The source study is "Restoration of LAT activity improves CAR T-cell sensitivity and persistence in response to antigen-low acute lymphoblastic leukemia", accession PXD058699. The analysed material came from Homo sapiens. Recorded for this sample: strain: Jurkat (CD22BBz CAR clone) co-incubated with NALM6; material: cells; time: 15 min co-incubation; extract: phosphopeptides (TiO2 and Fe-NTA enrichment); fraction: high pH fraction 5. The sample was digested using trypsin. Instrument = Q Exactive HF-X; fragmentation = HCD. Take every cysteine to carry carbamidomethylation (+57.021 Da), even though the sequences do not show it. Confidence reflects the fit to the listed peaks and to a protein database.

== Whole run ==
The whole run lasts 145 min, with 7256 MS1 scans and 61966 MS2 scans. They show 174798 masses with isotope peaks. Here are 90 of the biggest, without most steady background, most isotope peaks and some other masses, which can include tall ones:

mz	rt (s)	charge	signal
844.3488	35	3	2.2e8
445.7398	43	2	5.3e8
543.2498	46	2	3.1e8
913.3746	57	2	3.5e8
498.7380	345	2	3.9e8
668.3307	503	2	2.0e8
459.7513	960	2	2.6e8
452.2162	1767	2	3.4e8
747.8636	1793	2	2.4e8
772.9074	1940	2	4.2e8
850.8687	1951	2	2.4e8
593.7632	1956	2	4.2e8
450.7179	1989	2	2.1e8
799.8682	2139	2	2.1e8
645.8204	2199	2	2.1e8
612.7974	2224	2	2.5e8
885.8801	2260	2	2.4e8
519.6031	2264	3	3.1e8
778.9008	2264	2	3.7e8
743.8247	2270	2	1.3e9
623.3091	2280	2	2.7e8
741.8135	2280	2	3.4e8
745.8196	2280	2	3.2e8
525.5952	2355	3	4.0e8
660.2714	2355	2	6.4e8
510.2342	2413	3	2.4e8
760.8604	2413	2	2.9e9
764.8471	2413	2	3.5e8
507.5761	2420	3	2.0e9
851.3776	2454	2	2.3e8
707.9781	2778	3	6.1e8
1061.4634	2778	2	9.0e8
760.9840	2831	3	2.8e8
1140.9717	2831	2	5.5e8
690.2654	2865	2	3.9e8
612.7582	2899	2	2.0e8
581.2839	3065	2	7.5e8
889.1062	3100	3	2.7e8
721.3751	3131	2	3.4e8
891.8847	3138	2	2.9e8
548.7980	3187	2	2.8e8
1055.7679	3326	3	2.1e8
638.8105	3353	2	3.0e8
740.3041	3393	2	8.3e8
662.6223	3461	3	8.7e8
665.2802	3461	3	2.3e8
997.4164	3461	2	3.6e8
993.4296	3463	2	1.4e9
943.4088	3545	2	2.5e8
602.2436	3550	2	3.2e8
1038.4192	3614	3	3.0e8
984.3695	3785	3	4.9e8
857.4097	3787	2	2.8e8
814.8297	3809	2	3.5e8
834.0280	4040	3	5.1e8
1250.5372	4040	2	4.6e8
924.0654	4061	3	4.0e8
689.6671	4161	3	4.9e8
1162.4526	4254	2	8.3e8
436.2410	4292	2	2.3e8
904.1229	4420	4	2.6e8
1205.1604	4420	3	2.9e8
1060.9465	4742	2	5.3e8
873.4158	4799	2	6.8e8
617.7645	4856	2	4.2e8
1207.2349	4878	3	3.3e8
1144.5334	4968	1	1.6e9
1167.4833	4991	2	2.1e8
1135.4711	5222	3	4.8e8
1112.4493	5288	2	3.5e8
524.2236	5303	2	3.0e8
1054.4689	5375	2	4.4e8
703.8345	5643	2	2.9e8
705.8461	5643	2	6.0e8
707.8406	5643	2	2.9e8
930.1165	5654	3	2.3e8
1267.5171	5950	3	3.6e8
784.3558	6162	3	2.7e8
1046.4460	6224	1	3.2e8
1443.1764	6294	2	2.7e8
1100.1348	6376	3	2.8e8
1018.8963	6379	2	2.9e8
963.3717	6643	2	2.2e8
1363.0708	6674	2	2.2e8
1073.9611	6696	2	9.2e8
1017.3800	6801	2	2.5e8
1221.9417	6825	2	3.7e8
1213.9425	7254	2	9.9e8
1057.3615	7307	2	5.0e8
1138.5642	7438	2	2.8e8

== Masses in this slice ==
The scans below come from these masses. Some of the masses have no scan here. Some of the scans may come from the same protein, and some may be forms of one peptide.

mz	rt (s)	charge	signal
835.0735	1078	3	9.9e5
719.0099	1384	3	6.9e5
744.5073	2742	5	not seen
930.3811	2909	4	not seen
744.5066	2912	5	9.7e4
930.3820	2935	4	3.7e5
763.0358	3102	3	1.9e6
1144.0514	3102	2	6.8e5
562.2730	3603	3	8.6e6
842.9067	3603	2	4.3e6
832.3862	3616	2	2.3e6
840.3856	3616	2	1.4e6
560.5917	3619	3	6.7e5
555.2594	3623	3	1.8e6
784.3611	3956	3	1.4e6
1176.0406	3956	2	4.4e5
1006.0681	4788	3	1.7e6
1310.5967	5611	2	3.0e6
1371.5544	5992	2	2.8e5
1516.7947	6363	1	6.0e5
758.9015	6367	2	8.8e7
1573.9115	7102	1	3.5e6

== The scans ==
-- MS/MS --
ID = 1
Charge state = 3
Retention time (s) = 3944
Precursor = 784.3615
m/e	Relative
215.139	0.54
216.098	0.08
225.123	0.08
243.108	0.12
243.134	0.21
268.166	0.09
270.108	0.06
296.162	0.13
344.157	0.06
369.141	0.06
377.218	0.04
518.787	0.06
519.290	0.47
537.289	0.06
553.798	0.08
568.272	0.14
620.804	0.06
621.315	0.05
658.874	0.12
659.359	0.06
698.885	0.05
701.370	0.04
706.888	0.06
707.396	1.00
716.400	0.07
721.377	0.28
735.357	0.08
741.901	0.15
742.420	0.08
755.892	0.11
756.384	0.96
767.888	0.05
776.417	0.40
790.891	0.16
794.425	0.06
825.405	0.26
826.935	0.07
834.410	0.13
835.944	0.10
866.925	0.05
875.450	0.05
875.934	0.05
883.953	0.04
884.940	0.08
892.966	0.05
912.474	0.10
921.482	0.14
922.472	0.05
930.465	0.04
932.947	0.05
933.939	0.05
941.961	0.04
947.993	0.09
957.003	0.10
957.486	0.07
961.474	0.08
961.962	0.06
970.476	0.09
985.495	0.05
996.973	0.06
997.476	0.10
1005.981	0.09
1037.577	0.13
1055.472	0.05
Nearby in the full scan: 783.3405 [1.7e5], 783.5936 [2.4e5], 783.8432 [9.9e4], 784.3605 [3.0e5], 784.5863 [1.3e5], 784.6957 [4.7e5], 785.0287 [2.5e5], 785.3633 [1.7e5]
Assigned peaks: y4 at 537.289, y6 at 721.377, y9 at 1037.577, y9(2+) at 519.290, y13(2+) at 756.384, b2 at 243.134, y10-H3PO4(2+) at 553.798, y12-H3PO4(2+) at 658.874, y13-H3PO4(2+) at 707.396, y14-H3PO4(2+) at 790.891, y15-H3PO4(2+) at 834.410, y16-H3PO4(2+) at 884.940, y17-H3PO4(2+) at 941.961, y18-H3PO4(2+) at 970.476, y19-H3PO4(2+) at 1005.981, b2-H2O at 225.123, b3-H2O at 296.162, b6-H2O at 568.272, a2 at 215.139, internal NT at 216.098, internal AGN at 243.108, internal AGNT at 344.157
Possible peptides:
1) ELAGNTSS(ph)PPLS(ph)PGR(+6)PSPMQR(+6) | 98%

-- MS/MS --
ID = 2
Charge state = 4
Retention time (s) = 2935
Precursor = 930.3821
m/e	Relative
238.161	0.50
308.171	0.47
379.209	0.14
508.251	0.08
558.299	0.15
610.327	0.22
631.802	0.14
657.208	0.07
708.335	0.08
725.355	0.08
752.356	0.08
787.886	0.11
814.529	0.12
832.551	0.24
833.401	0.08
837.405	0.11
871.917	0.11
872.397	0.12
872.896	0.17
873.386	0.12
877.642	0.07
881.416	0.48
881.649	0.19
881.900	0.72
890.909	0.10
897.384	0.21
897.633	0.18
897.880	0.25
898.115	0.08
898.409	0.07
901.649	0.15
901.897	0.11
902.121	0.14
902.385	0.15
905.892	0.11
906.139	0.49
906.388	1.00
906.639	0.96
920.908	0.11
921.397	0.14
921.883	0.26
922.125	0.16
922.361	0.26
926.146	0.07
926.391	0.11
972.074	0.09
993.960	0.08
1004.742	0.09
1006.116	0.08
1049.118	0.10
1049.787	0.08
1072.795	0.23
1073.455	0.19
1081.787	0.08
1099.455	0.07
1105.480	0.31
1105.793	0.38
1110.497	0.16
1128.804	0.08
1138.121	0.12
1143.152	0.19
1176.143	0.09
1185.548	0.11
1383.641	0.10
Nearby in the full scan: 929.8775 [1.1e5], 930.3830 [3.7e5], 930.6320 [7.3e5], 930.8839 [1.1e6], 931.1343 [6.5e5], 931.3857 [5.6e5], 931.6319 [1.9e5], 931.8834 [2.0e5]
Assigned peaks: none made
Possible peptides: no reliable match

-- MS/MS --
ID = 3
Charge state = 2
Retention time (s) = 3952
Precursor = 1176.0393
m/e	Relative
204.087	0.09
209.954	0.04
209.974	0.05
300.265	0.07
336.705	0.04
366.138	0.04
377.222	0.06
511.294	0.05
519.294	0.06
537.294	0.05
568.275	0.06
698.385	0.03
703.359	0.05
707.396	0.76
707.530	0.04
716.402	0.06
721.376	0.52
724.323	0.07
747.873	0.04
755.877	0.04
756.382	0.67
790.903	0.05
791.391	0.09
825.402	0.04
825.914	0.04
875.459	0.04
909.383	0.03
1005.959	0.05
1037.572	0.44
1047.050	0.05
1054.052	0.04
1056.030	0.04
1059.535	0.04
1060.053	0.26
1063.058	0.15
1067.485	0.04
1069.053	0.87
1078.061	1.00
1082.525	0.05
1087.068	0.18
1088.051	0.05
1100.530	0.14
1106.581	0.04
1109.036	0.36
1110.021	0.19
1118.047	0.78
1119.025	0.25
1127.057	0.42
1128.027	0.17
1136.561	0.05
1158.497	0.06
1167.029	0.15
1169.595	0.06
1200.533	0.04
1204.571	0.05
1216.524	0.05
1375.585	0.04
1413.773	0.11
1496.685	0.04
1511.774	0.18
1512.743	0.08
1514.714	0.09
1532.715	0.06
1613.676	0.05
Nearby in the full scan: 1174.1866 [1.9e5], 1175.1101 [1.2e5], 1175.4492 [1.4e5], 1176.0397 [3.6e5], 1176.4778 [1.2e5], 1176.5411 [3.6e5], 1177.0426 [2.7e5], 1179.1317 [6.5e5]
Same neutral mass as scan 1, in a different charge state and at about the same time. Recurring here: scan 1's y4, y6, y9 and y13(2+).
Assigned peaks: y4 at 537.294, y6 at 721.376, y9 at 1037.572, y10 at 1204.571, y13(2+) at 756.382, y6-H2O at 703.359, y13-H3PO4 at 1413.773, y13-H3PO4(2+) at 707.396, y13-NH3(2+) at 747.873, b6-H2O at 568.275, b12-H3PO4 at 1216.524, b15-H3PO4 at 1532.715, b15-NH3 at 1613.676, parent-H3PO4(2+) at 1127.057, parent-H2O(2+) at 1167.029
Possible peptides:
1) ELAGNTSS(ph)PPLS(ph)PGR(+6)PSPMQR(+6) | 85%

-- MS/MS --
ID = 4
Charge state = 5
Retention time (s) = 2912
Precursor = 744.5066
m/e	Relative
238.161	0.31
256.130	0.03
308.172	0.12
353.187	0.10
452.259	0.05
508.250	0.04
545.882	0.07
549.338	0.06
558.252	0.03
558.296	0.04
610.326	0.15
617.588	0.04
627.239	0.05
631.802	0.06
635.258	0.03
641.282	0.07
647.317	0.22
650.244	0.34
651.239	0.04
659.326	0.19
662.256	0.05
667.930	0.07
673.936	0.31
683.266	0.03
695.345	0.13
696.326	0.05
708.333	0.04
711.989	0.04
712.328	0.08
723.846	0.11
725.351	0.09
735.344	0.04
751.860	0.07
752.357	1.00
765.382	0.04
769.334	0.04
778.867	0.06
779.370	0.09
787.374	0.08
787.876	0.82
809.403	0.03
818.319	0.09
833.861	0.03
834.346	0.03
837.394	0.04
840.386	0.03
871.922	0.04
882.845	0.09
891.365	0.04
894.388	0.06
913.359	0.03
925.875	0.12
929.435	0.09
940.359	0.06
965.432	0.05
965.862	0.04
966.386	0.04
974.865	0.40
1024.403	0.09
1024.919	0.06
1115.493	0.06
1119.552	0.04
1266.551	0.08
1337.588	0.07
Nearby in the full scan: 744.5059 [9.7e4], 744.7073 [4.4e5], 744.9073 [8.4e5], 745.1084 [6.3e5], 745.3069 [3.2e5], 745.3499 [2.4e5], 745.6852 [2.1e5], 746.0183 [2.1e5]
Assigned peaks: y2 at 238.161, y14(2+) at 751.860, y15(2+) at 787.374, b3 at 308.172, b5 at 508.250, b7 at 708.333, b14(2+) at 818.319, b14(3+) at 545.882, b15(2+) at 882.845, b16(2+) at 940.359, b16(3+) at 627.239, y15-NH3(2+) at 778.867, b12-H3PO4(2+) at 631.802, b14-H3PO4(2+) at 769.334, b15-H3PO4(2+) at 833.861, b16-H3PO4(2+) at 891.365, b17-H3PO4(2+) at 974.865, b18-H3PO4(2+) at 1024.403, y15-NH3(2+) 13C at 779.370
Possible peptides:
1) GHLAEAEGHR(+6)DT(ph)CDEDS(ph)VAGESDR(+6)IDDGTVNGR(+6) | 85%

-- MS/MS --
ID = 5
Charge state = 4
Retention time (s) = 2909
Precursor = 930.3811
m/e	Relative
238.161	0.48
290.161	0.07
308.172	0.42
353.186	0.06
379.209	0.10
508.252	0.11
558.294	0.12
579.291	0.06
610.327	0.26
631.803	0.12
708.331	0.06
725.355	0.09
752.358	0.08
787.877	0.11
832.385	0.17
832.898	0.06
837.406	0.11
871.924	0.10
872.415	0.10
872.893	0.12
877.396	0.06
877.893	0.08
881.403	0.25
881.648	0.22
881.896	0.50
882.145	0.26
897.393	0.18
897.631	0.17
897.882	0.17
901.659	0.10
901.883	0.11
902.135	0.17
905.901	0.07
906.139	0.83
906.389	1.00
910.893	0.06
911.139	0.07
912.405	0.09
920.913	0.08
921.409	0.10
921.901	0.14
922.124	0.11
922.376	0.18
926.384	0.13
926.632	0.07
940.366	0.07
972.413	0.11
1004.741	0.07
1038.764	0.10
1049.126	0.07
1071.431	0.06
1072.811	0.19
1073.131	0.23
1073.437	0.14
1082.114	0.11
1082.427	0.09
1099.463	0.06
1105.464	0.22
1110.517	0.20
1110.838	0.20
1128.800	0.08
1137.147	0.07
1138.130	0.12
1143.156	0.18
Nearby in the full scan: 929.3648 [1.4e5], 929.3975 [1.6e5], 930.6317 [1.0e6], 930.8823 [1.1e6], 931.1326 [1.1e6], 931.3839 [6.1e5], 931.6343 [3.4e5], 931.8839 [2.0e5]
Assigned peaks: y2 at 238.161, b3 at 308.172, b4 at 379.209, b5 at 508.252, b6 at 579.291, b7 at 708.331, b26(3+) at 972.413, b3-H2O at 290.161, b12-H3PO4(2+) at 631.803, parent-H3PO4(4+) at 905.901
Possible peptides:
1) GHLAEAEGHR(+6)DT(ph)CDEDSVAGESDR(+6)IDDGT(ph)VNGR(+6) | 20%
2) GHLAEAEGHR(+6)DT(ph)CDEDS(ph)VAGESDR(+6)IDDGTVNGR(+6) | 20%
3) GHLAEAEGHR(+6)DT(ph)CDEDSVAGES(ph)DR(+6)IDDGTVNGR(+6) | 15%
4) GHLAEAEGHR(+6)DTCDEDS(ph)VAGESDR(+6)IDDGT(ph)VNGR(+6) | 5%
The site of the modification is ambiguous.

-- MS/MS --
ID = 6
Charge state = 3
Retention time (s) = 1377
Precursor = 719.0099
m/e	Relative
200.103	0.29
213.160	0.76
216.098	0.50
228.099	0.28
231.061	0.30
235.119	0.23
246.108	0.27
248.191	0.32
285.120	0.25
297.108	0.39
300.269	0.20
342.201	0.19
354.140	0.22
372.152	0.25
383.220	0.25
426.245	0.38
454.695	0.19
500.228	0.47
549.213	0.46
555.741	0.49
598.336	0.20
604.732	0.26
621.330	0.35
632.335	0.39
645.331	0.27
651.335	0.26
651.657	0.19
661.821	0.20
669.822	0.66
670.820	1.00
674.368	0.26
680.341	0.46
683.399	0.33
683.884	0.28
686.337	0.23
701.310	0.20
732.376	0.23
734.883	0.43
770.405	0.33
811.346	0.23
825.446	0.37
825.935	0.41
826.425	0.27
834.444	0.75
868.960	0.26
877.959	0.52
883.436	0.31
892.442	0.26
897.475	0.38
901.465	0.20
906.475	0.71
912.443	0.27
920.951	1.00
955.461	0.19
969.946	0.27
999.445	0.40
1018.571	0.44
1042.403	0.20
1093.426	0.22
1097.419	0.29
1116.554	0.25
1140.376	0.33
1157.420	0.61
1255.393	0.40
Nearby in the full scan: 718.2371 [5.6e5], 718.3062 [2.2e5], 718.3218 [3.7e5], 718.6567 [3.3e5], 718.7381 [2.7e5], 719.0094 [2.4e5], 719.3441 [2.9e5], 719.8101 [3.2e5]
Assigned peaks: y11 at 1116.554, y14(2+) at 732.376, y16(2+) at 826.425, y18(2+) at 883.436, y20(2+) at 955.461, b3 at 246.108, y11-H3PO4 at 1018.571, y18-H3PO4(2+) at 834.444, y19-H3PO4(2+) at 877.959, y20-H3PO4(2+) at 906.475, b3-H2O at 228.099, b4-H2O at 285.120, b5-H2O at 372.152, b11-H2O(2+) at 454.695, internal GTG at 216.098
Possible peptides:
1) SGTGSGGSTPHISGPGPGR(+6)PS(ph)SK(+4) | 45%
2) SGTGSGGSTPHISGPGPGR(+6)PSS(ph)K(+4) | 40%
The site of the modification is ambiguous.

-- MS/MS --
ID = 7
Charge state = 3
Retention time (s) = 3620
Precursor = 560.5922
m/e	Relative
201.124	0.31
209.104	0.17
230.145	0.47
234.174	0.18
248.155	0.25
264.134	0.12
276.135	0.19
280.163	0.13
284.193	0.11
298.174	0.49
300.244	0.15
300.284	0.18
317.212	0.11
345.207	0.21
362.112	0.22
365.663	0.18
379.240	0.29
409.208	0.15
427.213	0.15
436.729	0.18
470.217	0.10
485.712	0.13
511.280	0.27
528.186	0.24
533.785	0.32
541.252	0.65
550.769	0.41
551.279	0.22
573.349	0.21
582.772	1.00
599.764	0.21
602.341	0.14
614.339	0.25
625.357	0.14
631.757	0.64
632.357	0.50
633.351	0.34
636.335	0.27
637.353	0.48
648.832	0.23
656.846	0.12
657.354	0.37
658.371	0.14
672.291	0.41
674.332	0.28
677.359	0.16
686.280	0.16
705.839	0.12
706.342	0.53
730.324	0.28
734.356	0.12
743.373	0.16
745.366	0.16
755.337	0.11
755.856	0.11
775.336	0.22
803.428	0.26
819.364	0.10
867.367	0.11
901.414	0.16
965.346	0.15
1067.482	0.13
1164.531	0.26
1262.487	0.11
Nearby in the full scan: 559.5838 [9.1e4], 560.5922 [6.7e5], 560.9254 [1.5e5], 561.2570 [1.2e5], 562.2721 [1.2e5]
Assigned peaks: y2 at 298.174, y3 at 427.213, y5 at 637.353, y7 at 901.414, y10 at 1262.487, y10(2+) at 631.757, y12(2+) at 755.337, y2-CH4SO at 234.174, y2-H2O at 280.163, y3-H2O at 409.208, y7-H3PO4 at 803.428, y8-H3PO4(2+) at 485.712, y9-H3PO4 at 1067.482, y10-H3PO4 at 1164.531, y10-H3PO4(2+) at 582.772, y11-H3PO4(2+) at 648.832, y12-H3PO4(2+) at 706.342, b4-NH3(2+) at 201.124, internal DK(+4)P at 345.207, internal PPS(ph) at 362.112
Possible peptides:
1) AVDK(+4)PPS(ph)PS(ph)PIEM(ox)K(+4) | 99%

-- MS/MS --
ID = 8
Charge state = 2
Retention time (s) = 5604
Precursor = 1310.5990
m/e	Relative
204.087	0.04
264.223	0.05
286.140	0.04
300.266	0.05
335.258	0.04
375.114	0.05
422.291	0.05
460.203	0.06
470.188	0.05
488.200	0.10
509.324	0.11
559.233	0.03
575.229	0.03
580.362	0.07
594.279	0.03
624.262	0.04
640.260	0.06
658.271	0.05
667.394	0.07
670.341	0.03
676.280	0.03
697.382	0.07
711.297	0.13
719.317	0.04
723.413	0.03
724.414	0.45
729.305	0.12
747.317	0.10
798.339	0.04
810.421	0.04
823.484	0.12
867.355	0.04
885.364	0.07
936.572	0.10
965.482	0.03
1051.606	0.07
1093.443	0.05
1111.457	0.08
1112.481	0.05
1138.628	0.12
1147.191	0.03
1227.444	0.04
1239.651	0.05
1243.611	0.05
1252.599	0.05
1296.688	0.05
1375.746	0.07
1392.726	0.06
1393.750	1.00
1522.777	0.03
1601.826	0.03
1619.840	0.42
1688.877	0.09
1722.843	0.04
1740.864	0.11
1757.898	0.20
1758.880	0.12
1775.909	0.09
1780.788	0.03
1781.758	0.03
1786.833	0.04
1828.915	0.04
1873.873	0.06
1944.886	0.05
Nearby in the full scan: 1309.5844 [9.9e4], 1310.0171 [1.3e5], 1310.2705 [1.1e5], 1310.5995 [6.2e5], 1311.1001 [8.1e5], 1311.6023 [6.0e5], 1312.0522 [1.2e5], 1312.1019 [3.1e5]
Assigned peaks: y2 at 264.223, y3 at 335.258, y4 at 422.291, y5 at 509.324, y6 at 580.362, y7 at 667.394, y8 at 724.414, y9 at 823.484, y10 at 936.572, y11 at 1051.606, y12 at 1138.628, y14 at 1296.688, y15 at 1393.750, y15(2+) at 697.382, y16 at 1522.777, y17 at 1619.840, y17(2+) at 810.421, y18 at 1786.833, y19 at 1873.873, b4 at 375.114, b5 at 488.200, b6 at 575.229, b7 at 676.280, b8 at 747.317, b12 at 1227.444, y15-H2O at 1375.746, y17-H2O at 1601.826, y18-H3PO4 at 1688.877, y19-H3PO4 at 1775.909, b5-H2O at 470.188, b7-H2O at 658.271, b8-H2O at 729.305, a5 at 460.203, a8 at 719.317, internal DGL at 286.140
Possible peptides:
1) SDDGLSTASS(ph)PEPGTSDLVGSASSALK(+4) | 98%

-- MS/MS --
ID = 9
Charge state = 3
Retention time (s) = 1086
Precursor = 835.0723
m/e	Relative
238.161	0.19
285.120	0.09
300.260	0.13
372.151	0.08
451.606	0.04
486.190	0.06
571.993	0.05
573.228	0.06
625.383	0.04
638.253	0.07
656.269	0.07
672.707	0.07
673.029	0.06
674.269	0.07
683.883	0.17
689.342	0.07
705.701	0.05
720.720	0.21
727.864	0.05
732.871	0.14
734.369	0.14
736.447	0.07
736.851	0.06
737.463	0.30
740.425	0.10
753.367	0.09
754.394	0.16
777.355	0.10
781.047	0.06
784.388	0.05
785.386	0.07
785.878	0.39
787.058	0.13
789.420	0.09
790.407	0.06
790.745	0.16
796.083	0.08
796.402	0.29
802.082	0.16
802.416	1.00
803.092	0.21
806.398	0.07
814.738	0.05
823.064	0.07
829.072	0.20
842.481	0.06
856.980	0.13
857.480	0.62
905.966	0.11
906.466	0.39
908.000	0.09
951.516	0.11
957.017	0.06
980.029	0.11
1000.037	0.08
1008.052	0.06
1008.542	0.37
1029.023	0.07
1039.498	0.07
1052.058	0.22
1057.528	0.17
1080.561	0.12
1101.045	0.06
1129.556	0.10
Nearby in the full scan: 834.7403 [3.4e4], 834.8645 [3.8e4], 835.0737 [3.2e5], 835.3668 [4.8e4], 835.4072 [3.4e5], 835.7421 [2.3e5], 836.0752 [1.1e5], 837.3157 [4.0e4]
Assigned peaks: y2 at 238.161, y14(2+) at 732.871, y15(2+) at 789.420, y17(2+) at 906.466, y20(2+) at 1029.023, y21(2+) at 1057.528, y22(2+) at 1101.045, y23(2+) at 1129.556, y24(3+) at 787.058, y14-H3PO4(2+) at 683.883, y15-H3PO4(2+) at 740.425, y17-H3PO4(2+) at 857.480, y18-H3PO4(2+) at 908.000, y19-H3PO4(2+) at 951.516, y20-H3PO4(2+) at 980.029, y21-H3PO4(2+) at 1008.542, y22-H3PO4(2+) at 1052.058, y23-H3PO4(2+) at 1080.561, b4-H2O at 285.120, b5-H2O at 372.151, b7-H2O at 486.190, b8-H2O at 573.228, b9-H2O at 674.269, parent-H3PO4(3+) at 802.416, parent-H2O(3+) at 829.072
Possible peptides:
1) SGTGSGGSTPHISGPGPGR(+6)PSS(ph)K(+4)EGR(+6) | 40%
2) SGTGSGGSTPHISGPGPGR(+6)PS(ph)SK(+4)EGR(+6) | 35%
3) SGTGSGGSTPHIS(ph)GPGPGR(+6)PSSK(+4)EGR(+6) | 15%
The site of the modification is ambiguous.

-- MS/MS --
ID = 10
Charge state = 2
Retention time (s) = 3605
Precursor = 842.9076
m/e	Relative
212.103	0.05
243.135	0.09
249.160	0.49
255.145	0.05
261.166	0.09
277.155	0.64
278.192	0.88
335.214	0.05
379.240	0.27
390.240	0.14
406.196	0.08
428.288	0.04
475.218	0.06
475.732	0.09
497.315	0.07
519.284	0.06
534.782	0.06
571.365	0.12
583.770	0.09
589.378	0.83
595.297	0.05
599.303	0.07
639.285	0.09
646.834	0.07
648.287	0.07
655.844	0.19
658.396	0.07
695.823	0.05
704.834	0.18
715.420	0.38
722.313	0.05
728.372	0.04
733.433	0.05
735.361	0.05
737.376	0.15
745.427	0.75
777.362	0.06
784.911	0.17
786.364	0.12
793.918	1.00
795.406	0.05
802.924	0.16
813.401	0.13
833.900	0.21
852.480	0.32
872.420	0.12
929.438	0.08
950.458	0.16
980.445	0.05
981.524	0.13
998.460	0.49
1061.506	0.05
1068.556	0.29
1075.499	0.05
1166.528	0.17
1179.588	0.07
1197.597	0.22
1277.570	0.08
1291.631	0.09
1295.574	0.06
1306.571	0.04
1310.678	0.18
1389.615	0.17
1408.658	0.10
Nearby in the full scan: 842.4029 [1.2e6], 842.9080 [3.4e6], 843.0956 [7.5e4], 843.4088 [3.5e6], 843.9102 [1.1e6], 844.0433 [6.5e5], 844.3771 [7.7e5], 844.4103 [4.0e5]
Assigned peaks: y2 at 278.192, y3 at 379.240, y5 at 589.378, y7 at 813.401, y8 at 950.458, y8(2+) at 475.732, y10 at 1166.528, y10(2+) at 583.770, y11 at 1295.574, y11(2+) at 648.287, y12 at 1408.658, y12(2+) at 704.834, y13(2+) at 786.364, b2 at 277.155, b3 at 390.240, b4 at 519.284, b6 at 735.361, b7 at 872.420, b8 at 929.438, b11 at 1306.571, y2-NH3 at 261.166, y5-H2O at 571.365, y6-H3PO4 at 658.396, y7-H3PO4 at 715.420, y8-H3PO4 at 852.480, y9-H3PO4 at 981.524, y10-H3PO4 at 1068.556, y10-H3PO4(2+) at 534.782, y11-H3PO4 at 1197.597, y11-H2O at 1277.570, y11-H3PO4(2+) at 599.303, y11-H2O(2+) at 639.285, y12-H3PO4 at 1310.678, y12-H3PO4(2+) at 655.844, y12-H2O(2+) at 695.823, y13-H3PO4(2+) at 737.376, y13-H2O(2+) at 777.362, b9-H3PO4 at 998.460, b12-H2O at 1389.615, a2 at 249.160, parent-H3PO4(2+) at 793.918, parent-H2O(2+) at 833.900, internal LE at 243.135, internal YLE at 406.196
Possible peptides:
1) IYLESEHGS(ph)PLTPR(+6) | 99%

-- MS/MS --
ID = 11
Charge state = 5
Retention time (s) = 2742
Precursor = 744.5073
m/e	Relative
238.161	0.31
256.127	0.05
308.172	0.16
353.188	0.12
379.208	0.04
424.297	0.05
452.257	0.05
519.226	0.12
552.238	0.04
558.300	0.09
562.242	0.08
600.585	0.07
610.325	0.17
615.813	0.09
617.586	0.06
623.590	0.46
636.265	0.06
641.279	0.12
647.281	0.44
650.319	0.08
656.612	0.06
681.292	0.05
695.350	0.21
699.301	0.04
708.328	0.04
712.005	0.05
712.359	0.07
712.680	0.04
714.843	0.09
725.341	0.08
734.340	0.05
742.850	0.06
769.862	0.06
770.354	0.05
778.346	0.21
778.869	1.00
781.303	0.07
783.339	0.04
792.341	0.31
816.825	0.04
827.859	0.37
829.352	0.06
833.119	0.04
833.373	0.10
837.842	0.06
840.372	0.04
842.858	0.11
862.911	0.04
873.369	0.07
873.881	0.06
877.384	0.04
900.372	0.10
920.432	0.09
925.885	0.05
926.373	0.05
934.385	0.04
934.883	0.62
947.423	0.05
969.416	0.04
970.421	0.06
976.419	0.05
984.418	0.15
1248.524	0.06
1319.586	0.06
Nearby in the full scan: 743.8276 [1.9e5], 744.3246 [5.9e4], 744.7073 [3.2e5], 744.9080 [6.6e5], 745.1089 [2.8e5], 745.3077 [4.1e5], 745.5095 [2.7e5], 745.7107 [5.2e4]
Assigned peaks: y2 at 238.161, b3 at 308.172, b4 at 379.208, b7 at 708.328, b14(3+) at 519.226, b15(2+) at 842.858, b15(3+) at 562.242, b16(2+) at 900.372, b16(3+) at 600.585, y14-NH3(2+) at 783.339, b17-H3PO4(2+) at 934.883, b18-H3PO4(2+) at 984.418
Possible peptides:
1) GHLAEAEGHR(+6)DTCDEDS(ph)VAGESDR(+6)IDDGT(ph)VNGR(+6) | 40%
2) GHLAEAEGHR(+6)DTCDEDS(ph)VAGES(ph)DR(+6)IDDGTVNGR(+6) | 20%
The site of the modification is ambiguous.

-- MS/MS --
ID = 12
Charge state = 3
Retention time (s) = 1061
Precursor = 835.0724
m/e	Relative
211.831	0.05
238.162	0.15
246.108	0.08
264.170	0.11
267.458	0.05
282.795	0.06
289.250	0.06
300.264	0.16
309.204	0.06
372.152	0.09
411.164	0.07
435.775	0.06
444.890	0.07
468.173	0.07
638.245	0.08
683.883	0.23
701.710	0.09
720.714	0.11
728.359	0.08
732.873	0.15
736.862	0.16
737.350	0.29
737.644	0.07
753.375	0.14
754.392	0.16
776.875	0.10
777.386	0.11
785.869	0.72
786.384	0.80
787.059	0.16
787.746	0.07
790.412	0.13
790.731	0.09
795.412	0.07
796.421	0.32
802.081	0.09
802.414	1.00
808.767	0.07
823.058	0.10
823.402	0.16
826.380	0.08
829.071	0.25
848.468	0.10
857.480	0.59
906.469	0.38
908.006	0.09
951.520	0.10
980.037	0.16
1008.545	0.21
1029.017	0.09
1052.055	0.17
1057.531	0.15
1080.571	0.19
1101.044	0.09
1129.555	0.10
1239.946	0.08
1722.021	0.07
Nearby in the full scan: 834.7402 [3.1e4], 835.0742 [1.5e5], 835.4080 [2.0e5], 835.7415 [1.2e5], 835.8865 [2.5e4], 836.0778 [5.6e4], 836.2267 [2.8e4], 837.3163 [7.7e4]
Assigned peaks: y2 at 238.162, y14(2+) at 732.873, y17(2+) at 906.469, y20(2+) at 1029.017, y21(2+) at 1057.531, y22(2+) at 1101.044, y23(2+) at 1129.555, y23(3+) at 753.375, y24(3+) at 787.059, b3 at 246.108, y14-H3PO4(2+) at 683.883, y17-H3PO4(2+) at 857.480, y18-H3PO4(2+) at 908.006, y19-H3PO4(2+) at 951.520, y20-H3PO4(2+) at 980.037, y21-H3PO4(2+) at 1008.545, y22-H3PO4(2+) at 1052.055, y23-H3PO4(2+) at 1080.571, b5-H2O at 372.152, parent-H3PO4(3+) at 802.414, parent-H2O(3+) at 829.071
Possible peptides:
1) SGTGSGGSTPHISGPGPGR(+6)PSS(ph)K(+4)EGR(+6) | 30%
2) SGTGSGGSTPHISGPGPGR(+6)PS(ph)SK(+4)EGR(+6) | 30%
3) SGTGSGGSTPHIS(ph)GPGPGR(+6)PSSK(+4)EGR(+6) | 30%
The site of the modification is ambiguous.

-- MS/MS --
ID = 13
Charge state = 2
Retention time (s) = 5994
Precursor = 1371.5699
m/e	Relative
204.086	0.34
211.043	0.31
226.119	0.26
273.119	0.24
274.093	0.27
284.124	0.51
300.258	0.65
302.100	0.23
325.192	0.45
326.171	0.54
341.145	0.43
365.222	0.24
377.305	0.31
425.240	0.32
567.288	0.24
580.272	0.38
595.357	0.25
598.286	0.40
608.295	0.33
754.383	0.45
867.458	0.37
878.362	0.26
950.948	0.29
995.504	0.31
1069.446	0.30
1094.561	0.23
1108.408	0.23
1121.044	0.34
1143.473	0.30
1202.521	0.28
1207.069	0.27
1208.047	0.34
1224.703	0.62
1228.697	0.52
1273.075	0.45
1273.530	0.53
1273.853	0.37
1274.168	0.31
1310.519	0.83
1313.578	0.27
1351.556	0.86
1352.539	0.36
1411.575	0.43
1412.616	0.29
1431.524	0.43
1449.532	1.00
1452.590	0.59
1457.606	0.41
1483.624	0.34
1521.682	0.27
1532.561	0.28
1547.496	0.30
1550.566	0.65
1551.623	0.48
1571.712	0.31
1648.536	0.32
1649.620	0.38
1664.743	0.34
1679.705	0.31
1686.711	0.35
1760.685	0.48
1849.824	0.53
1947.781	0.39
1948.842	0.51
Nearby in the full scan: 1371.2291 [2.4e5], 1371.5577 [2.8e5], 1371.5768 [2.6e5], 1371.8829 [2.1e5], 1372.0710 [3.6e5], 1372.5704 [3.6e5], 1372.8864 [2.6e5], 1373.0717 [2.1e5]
Assigned peaks: y12 at 1547.496, y13 at 1648.536, b3 at 273.119, b6 at 598.286, b8 at 754.383, b9 at 867.458, b10 at 995.504, y7-H3PO4 at 878.362, y9-H3PO4 at 1108.408, y12-H3PO4 at 1449.532, y13-H3PO4 at 1550.566, y14-H3PO4 at 1649.620, y17-H3PO4 at 1947.781, b6-H2O at 580.272, internal PVE at 326.171, internal PVEV at 425.240
Possible peptides:
1) ASNPVEVGIQVTPEDDDCLS(ph)TSS(ph)R(+6) | 25%
2) ASNPVEVGIQVTPEDDDCLS(ph)TS(ph)SR(+6) | 20%
3) ASNPVEVGIQVTPEDDDCLSTS(ph)S(ph)R(+6) | 15%
4) ASNPVEVGIQVTPEDDDCLS(ph)T(ph)SSR(+6) | 10%
The site of the modification is ambiguous.

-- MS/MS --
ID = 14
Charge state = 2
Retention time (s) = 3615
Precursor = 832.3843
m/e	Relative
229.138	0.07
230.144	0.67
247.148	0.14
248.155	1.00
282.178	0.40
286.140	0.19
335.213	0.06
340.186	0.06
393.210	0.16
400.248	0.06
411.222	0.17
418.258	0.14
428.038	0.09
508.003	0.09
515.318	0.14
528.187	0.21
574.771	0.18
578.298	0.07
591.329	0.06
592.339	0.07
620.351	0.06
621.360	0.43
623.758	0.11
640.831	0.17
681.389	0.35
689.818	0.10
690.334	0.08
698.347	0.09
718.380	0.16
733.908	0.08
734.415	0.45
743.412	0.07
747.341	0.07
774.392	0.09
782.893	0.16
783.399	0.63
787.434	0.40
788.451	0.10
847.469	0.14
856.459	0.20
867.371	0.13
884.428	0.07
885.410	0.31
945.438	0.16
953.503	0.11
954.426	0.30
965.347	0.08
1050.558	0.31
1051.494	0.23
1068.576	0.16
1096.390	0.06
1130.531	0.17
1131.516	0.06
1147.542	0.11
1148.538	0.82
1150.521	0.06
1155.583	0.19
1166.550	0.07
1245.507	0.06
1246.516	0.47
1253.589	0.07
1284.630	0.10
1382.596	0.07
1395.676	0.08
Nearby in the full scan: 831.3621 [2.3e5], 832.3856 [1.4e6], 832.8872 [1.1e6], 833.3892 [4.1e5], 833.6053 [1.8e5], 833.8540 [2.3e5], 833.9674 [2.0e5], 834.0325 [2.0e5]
Compared with scan 7, the neutral mass is about 16.00 Da lighter. Shifted by that mass, divided by the ion's charge: that scan's y2 to 282.178, y3 to 411.222, y5 to 621.360, y7 to 885.410, y10(2+) to 623.758.
Assigned peaks: y2 at 282.178, y3 at 411.222, y5 at 621.360, y7 at 885.410, y10 at 1246.516, y10(2+) at 623.758, y11(2+) at 689.818, y12(2+) at 747.341, b3 at 286.140, b4 at 418.258, b5 at 515.318, b12 at 1382.596, y3-H2O at 393.210, y7-H3PO4 at 787.434, y8-H3PO4 at 954.426, y9-H3PO4 at 1051.494, y10-H3PO4 at 1148.538, y10-H3PO4(2+) at 574.771, y11-H3PO4(2+) at 640.831, y12-H3PO4 at 1395.676, y12-H3PO4(2+) at 698.347, b4-H2O at 400.248, b7-H3PO4 at 681.389, b9-H3PO4 at 945.438, b11-H3PO4 at 1155.583, b11-H3PO4(2+) at 578.298, b12-H3PO4 at 1284.630, parent-H3PO4(2+) at 783.399, internal DK(+4) at 248.155, internal PIE at 340.186
Possible peptides:
1) AVDK(+4)PPS(ph)PS(ph)PIEMK(+4) | 99%

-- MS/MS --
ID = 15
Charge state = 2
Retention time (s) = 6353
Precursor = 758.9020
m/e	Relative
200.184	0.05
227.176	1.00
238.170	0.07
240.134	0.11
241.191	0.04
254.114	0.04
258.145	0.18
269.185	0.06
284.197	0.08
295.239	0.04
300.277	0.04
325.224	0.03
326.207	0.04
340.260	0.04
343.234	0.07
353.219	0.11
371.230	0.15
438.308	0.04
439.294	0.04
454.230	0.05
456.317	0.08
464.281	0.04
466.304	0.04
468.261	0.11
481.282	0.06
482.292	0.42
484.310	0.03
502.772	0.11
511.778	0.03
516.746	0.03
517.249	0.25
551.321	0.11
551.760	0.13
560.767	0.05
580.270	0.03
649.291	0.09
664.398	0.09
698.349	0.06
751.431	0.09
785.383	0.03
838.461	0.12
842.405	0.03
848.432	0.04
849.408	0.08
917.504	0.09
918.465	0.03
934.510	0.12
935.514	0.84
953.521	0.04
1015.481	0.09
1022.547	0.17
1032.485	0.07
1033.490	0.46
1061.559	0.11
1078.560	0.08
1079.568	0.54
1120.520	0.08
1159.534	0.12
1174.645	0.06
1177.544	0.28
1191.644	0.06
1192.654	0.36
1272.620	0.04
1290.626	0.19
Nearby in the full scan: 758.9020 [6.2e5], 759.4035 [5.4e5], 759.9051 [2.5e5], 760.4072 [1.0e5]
Assigned peaks: y2 at 238.170, y4 at 482.292, y5 at 649.291, y7 at 849.408, y9 at 1033.490, y9(2+) at 517.249, y10 at 1120.520, y10(2+) at 560.767, y11 at 1177.544, y12 at 1290.626, b2 at 227.176, b3 at 340.260, b5 at 484.310, y4-H2O at 464.281, y6-H3PO4 at 664.398, y7-H3PO4 at 751.431, y8-H3PO4 at 838.461, y9-H3PO4 at 935.514, y9-H2O at 1015.481, y9-H3PO4(2+) at 468.261, y10-H3PO4 at 1022.547, y10-H3PO4(2+) at 511.778, y10-H2O(2+) at 551.760, y11-H3PO4 at 1079.568, y11-H2O at 1159.534, y11-H2O(2+) at 580.270, y12-H3PO4 at 1192.654, y12-H2O at 1272.620, b5-H2O at 466.304, a5 at 456.317, internal LGS-H2O at 240.134, internal LGS at 258.145, internal LLG at 284.197, internal LLGS at 371.230
Possible peptides:
1) LLLGSPSSLS(ph)PFSK(+4) | 99%

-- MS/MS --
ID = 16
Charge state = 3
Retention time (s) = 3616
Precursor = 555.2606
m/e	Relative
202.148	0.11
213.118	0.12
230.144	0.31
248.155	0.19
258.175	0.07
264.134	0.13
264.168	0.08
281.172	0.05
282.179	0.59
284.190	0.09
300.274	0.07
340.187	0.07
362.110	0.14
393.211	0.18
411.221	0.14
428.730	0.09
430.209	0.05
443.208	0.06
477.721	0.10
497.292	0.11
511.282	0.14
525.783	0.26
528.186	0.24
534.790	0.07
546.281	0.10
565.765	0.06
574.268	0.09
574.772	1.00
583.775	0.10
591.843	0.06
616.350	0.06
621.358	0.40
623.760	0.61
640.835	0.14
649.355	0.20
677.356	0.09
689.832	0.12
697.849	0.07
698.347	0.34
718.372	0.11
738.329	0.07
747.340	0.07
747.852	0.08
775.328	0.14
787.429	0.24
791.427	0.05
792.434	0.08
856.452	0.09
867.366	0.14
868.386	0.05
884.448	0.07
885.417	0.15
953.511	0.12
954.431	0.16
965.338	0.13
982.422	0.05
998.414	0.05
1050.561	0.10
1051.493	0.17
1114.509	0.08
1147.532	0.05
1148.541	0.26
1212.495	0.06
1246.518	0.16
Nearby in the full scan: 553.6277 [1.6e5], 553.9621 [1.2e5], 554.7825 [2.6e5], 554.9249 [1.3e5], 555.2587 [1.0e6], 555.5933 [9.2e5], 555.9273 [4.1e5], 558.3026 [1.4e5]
The same neutral mass as scan 14, at another charge and at about the same time. Shared peaks include scan 14's y2, y3, y5, y7, y10, y10(2+) and y12(2+).
Assigned peaks: y2 at 282.179, y3 at 411.221, y5 at 621.358, y7 at 885.417, y7(2+) at 443.208, y10 at 1246.518, y10(2+) at 623.760, y12(2+) at 747.340, y2-H2O at 264.168, y3-H2O at 393.211, y7-H3PO4 at 787.429, y7-NH3 at 868.386, y8-H3PO4 at 954.431, y8-H3PO4(2+) at 477.721, y9-H3PO4 at 1051.493, y10-H3PO4 at 1148.541, y10-H3PO4(2+) at 574.772, y11-H3PO4(2+) at 640.835, y12-H3PO4(2+) at 698.347, y12-H2O(2+) at 738.329, internal DK(+4) at 248.155, internal PIE at 340.187, internal PPS(ph) at 362.110
Possible peptides:
1) AVDK(+4)PPS(ph)PS(ph)PIEMK(+4) | 99%

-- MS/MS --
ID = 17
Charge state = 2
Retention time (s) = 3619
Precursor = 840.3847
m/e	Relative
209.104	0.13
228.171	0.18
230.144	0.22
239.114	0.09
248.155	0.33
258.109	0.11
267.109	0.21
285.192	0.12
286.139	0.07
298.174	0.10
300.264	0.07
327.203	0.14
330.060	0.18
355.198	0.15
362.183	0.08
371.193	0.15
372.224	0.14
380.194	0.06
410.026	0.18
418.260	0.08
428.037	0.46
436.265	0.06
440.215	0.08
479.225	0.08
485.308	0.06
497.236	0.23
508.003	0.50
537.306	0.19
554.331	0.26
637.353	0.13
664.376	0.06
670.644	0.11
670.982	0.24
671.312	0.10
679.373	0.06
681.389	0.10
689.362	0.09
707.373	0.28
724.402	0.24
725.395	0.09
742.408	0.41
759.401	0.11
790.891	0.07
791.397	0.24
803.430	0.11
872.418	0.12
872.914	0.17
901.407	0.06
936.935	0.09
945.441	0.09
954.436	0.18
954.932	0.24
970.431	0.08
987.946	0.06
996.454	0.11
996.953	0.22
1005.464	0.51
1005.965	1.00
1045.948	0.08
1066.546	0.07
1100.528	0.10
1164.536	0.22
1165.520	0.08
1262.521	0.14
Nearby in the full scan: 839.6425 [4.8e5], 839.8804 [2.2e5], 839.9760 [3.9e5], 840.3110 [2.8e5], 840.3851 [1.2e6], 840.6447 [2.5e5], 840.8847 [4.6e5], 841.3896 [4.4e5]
Same neutral mass as scan 7, at another charge and at about the same time. The peaks in common include that scan's y2, y5 and y7.
Assigned peaks: y2 at 298.174, y5 at 637.353, y7 at 901.407, y10 at 1262.521, b3 at 286.139, b4 at 418.260, y7-H3PO4 at 803.430, y8-H3PO4 at 970.431, y10-H3PO4 at 1164.536, b7-H3PO4 at 681.389, b9-H3PO4 at 945.441, parent-H3PO4(2+) at 791.397
Possible peptides:
1) AVDK(+4)PPS(ph)PS(ph)PIEM(ox)K(+4) | 85%

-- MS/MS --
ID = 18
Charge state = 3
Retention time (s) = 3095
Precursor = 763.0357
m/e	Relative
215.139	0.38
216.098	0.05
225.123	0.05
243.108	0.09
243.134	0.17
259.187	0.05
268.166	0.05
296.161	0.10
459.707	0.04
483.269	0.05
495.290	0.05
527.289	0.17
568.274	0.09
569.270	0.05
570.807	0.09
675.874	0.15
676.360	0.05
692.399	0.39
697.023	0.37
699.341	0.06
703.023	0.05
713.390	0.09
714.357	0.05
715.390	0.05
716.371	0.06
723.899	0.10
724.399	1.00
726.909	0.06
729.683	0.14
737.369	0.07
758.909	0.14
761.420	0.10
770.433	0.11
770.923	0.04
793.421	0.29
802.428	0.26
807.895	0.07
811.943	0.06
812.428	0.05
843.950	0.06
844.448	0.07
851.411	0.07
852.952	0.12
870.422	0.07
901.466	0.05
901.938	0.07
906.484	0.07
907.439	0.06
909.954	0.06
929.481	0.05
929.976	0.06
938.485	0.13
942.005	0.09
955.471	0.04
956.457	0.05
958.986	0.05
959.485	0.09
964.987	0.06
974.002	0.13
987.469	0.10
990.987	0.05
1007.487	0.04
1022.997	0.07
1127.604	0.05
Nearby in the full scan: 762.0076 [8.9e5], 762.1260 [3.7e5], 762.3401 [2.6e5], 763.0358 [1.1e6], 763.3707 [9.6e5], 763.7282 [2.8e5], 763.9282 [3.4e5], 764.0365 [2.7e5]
Assigned peaks: y6 at 737.369, y9(2+) at 527.289, y10(2+) at 570.807, y12(2+) at 675.874, y13(2+) at 724.399, y14(2+) at 807.895, y15(2+) at 851.411, y16(2+) at 901.938, y18(2+) at 987.469, y19(2+) at 1022.997, b2 at 243.134, y9-CH4SO(2+) at 495.290, y13-CH4SO(2+) at 692.399, y13-H2O(2+) at 715.390, y14-H3PO4(2+) at 758.909, y15-H3PO4(2+) at 802.428, y16-H3PO4(2+) at 852.952, y18-CH4SO(2+) at 955.471, y19-H3PO4(2+) at 974.002, y19-CH4SO(2+) at 990.987, b2-H2O at 225.123, b3-H2O at 296.161, b6-H2O at 568.274, b18-H2O(2+) at 907.439, a2 at 215.139, internal NT at 216.098, internal AGN at 243.108
Possible peptides:
1) ELAGNTSS(ph)PPLSPGR(+6)PSPM(ox)QR(+6) | 99%

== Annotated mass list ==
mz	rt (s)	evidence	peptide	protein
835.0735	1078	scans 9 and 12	SGTGSGGSTPHISGPGPGR(+6)PSS(ph)K(+4)EGR(+6) (site uncertain)	BCL11A
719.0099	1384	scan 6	SGTGSGGSTPHISGPGPGR(+6)PS(ph)SK(+4) (site uncertain)	BCL11A
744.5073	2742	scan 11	GHLAEAEGHR(+6)DTCDEDS(ph)VAGESDR(+6)IDDGT(ph)VNGR(+6) (only a guess)	BCL11A, if the peptide is right
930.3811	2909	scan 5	GHLAEAEGHR(+6)DT(ph)CDEDSVAGESDR(+6)IDDGT(ph)VNGR(+6) (only a guess)	BCL11A, if the peptide is right
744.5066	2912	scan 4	GHLAEAEGHR(+6)DT(ph)CDEDS(ph)VAGESDR(+6)IDDGTVNGR(+6)	BCL11A
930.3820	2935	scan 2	no label	-
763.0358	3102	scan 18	ELAGNTSS(ph)PPLSPGR(+6)PSPM(ox)QR(+6)	BCL11A
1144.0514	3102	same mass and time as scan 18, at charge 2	ELAGNTSS(ph)PPLSPGR(+6)PSPM(ox)QR(+6)	BCL11A
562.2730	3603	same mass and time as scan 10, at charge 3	IYLESEHGS(ph)PLTPR(+6)	BCL11A
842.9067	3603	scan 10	IYLESEHGS(ph)PLTPR(+6)	BCL11A
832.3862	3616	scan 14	AVDK(+4)PPS(ph)PS(ph)PIEMK(+4)	BCL11A
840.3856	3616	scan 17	AVDK(+4)PPS(ph)PS(ph)PIEM(ox)K(+4)	BCL11A
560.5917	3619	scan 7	AVDK(+4)PPS(ph)PS(ph)PIEM(ox)K(+4)	BCL11A
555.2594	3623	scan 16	AVDK(+4)PPS(ph)PS(ph)PIEMK(+4)	BCL11A
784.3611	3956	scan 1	ELAGNTSS(ph)PPLS(ph)PGR(+6)PSPMQR(+6)	BCL11A
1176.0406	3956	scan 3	ELAGNTSS(ph)PPLS(ph)PGR(+6)PSPMQR(+6)	BCL11A
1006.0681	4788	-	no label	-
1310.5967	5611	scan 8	SDDGLSTASS(ph)PEPGTSDLVGSASSALK(+4)	BCL11A
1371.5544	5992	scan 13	ASNPVEVGIQVTPEDDDCLS(ph)TSS(ph)R(+6) (only a guess)	BCL11A, if the peptide is right
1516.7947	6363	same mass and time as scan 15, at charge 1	LLLGSPSSLS(ph)PFSK(+4)	BCL11A
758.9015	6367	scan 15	LLLGSPSSLS(ph)PFSK(+4)	BCL11A
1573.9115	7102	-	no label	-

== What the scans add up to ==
- Scans 1, 3, 4, 6, 7, 8, 9, 10, 12, 14, 15, 16, 17 and 18: 8 peptides of BCL11 transcription factor A (BCL11A, Q9H165). These scans cover residues 80-93, 197-210, 321-341, 438-464, 573-605, 621-634 and 714-739 of its 835 residues. Scans 5, 11 and 13 may belong here too.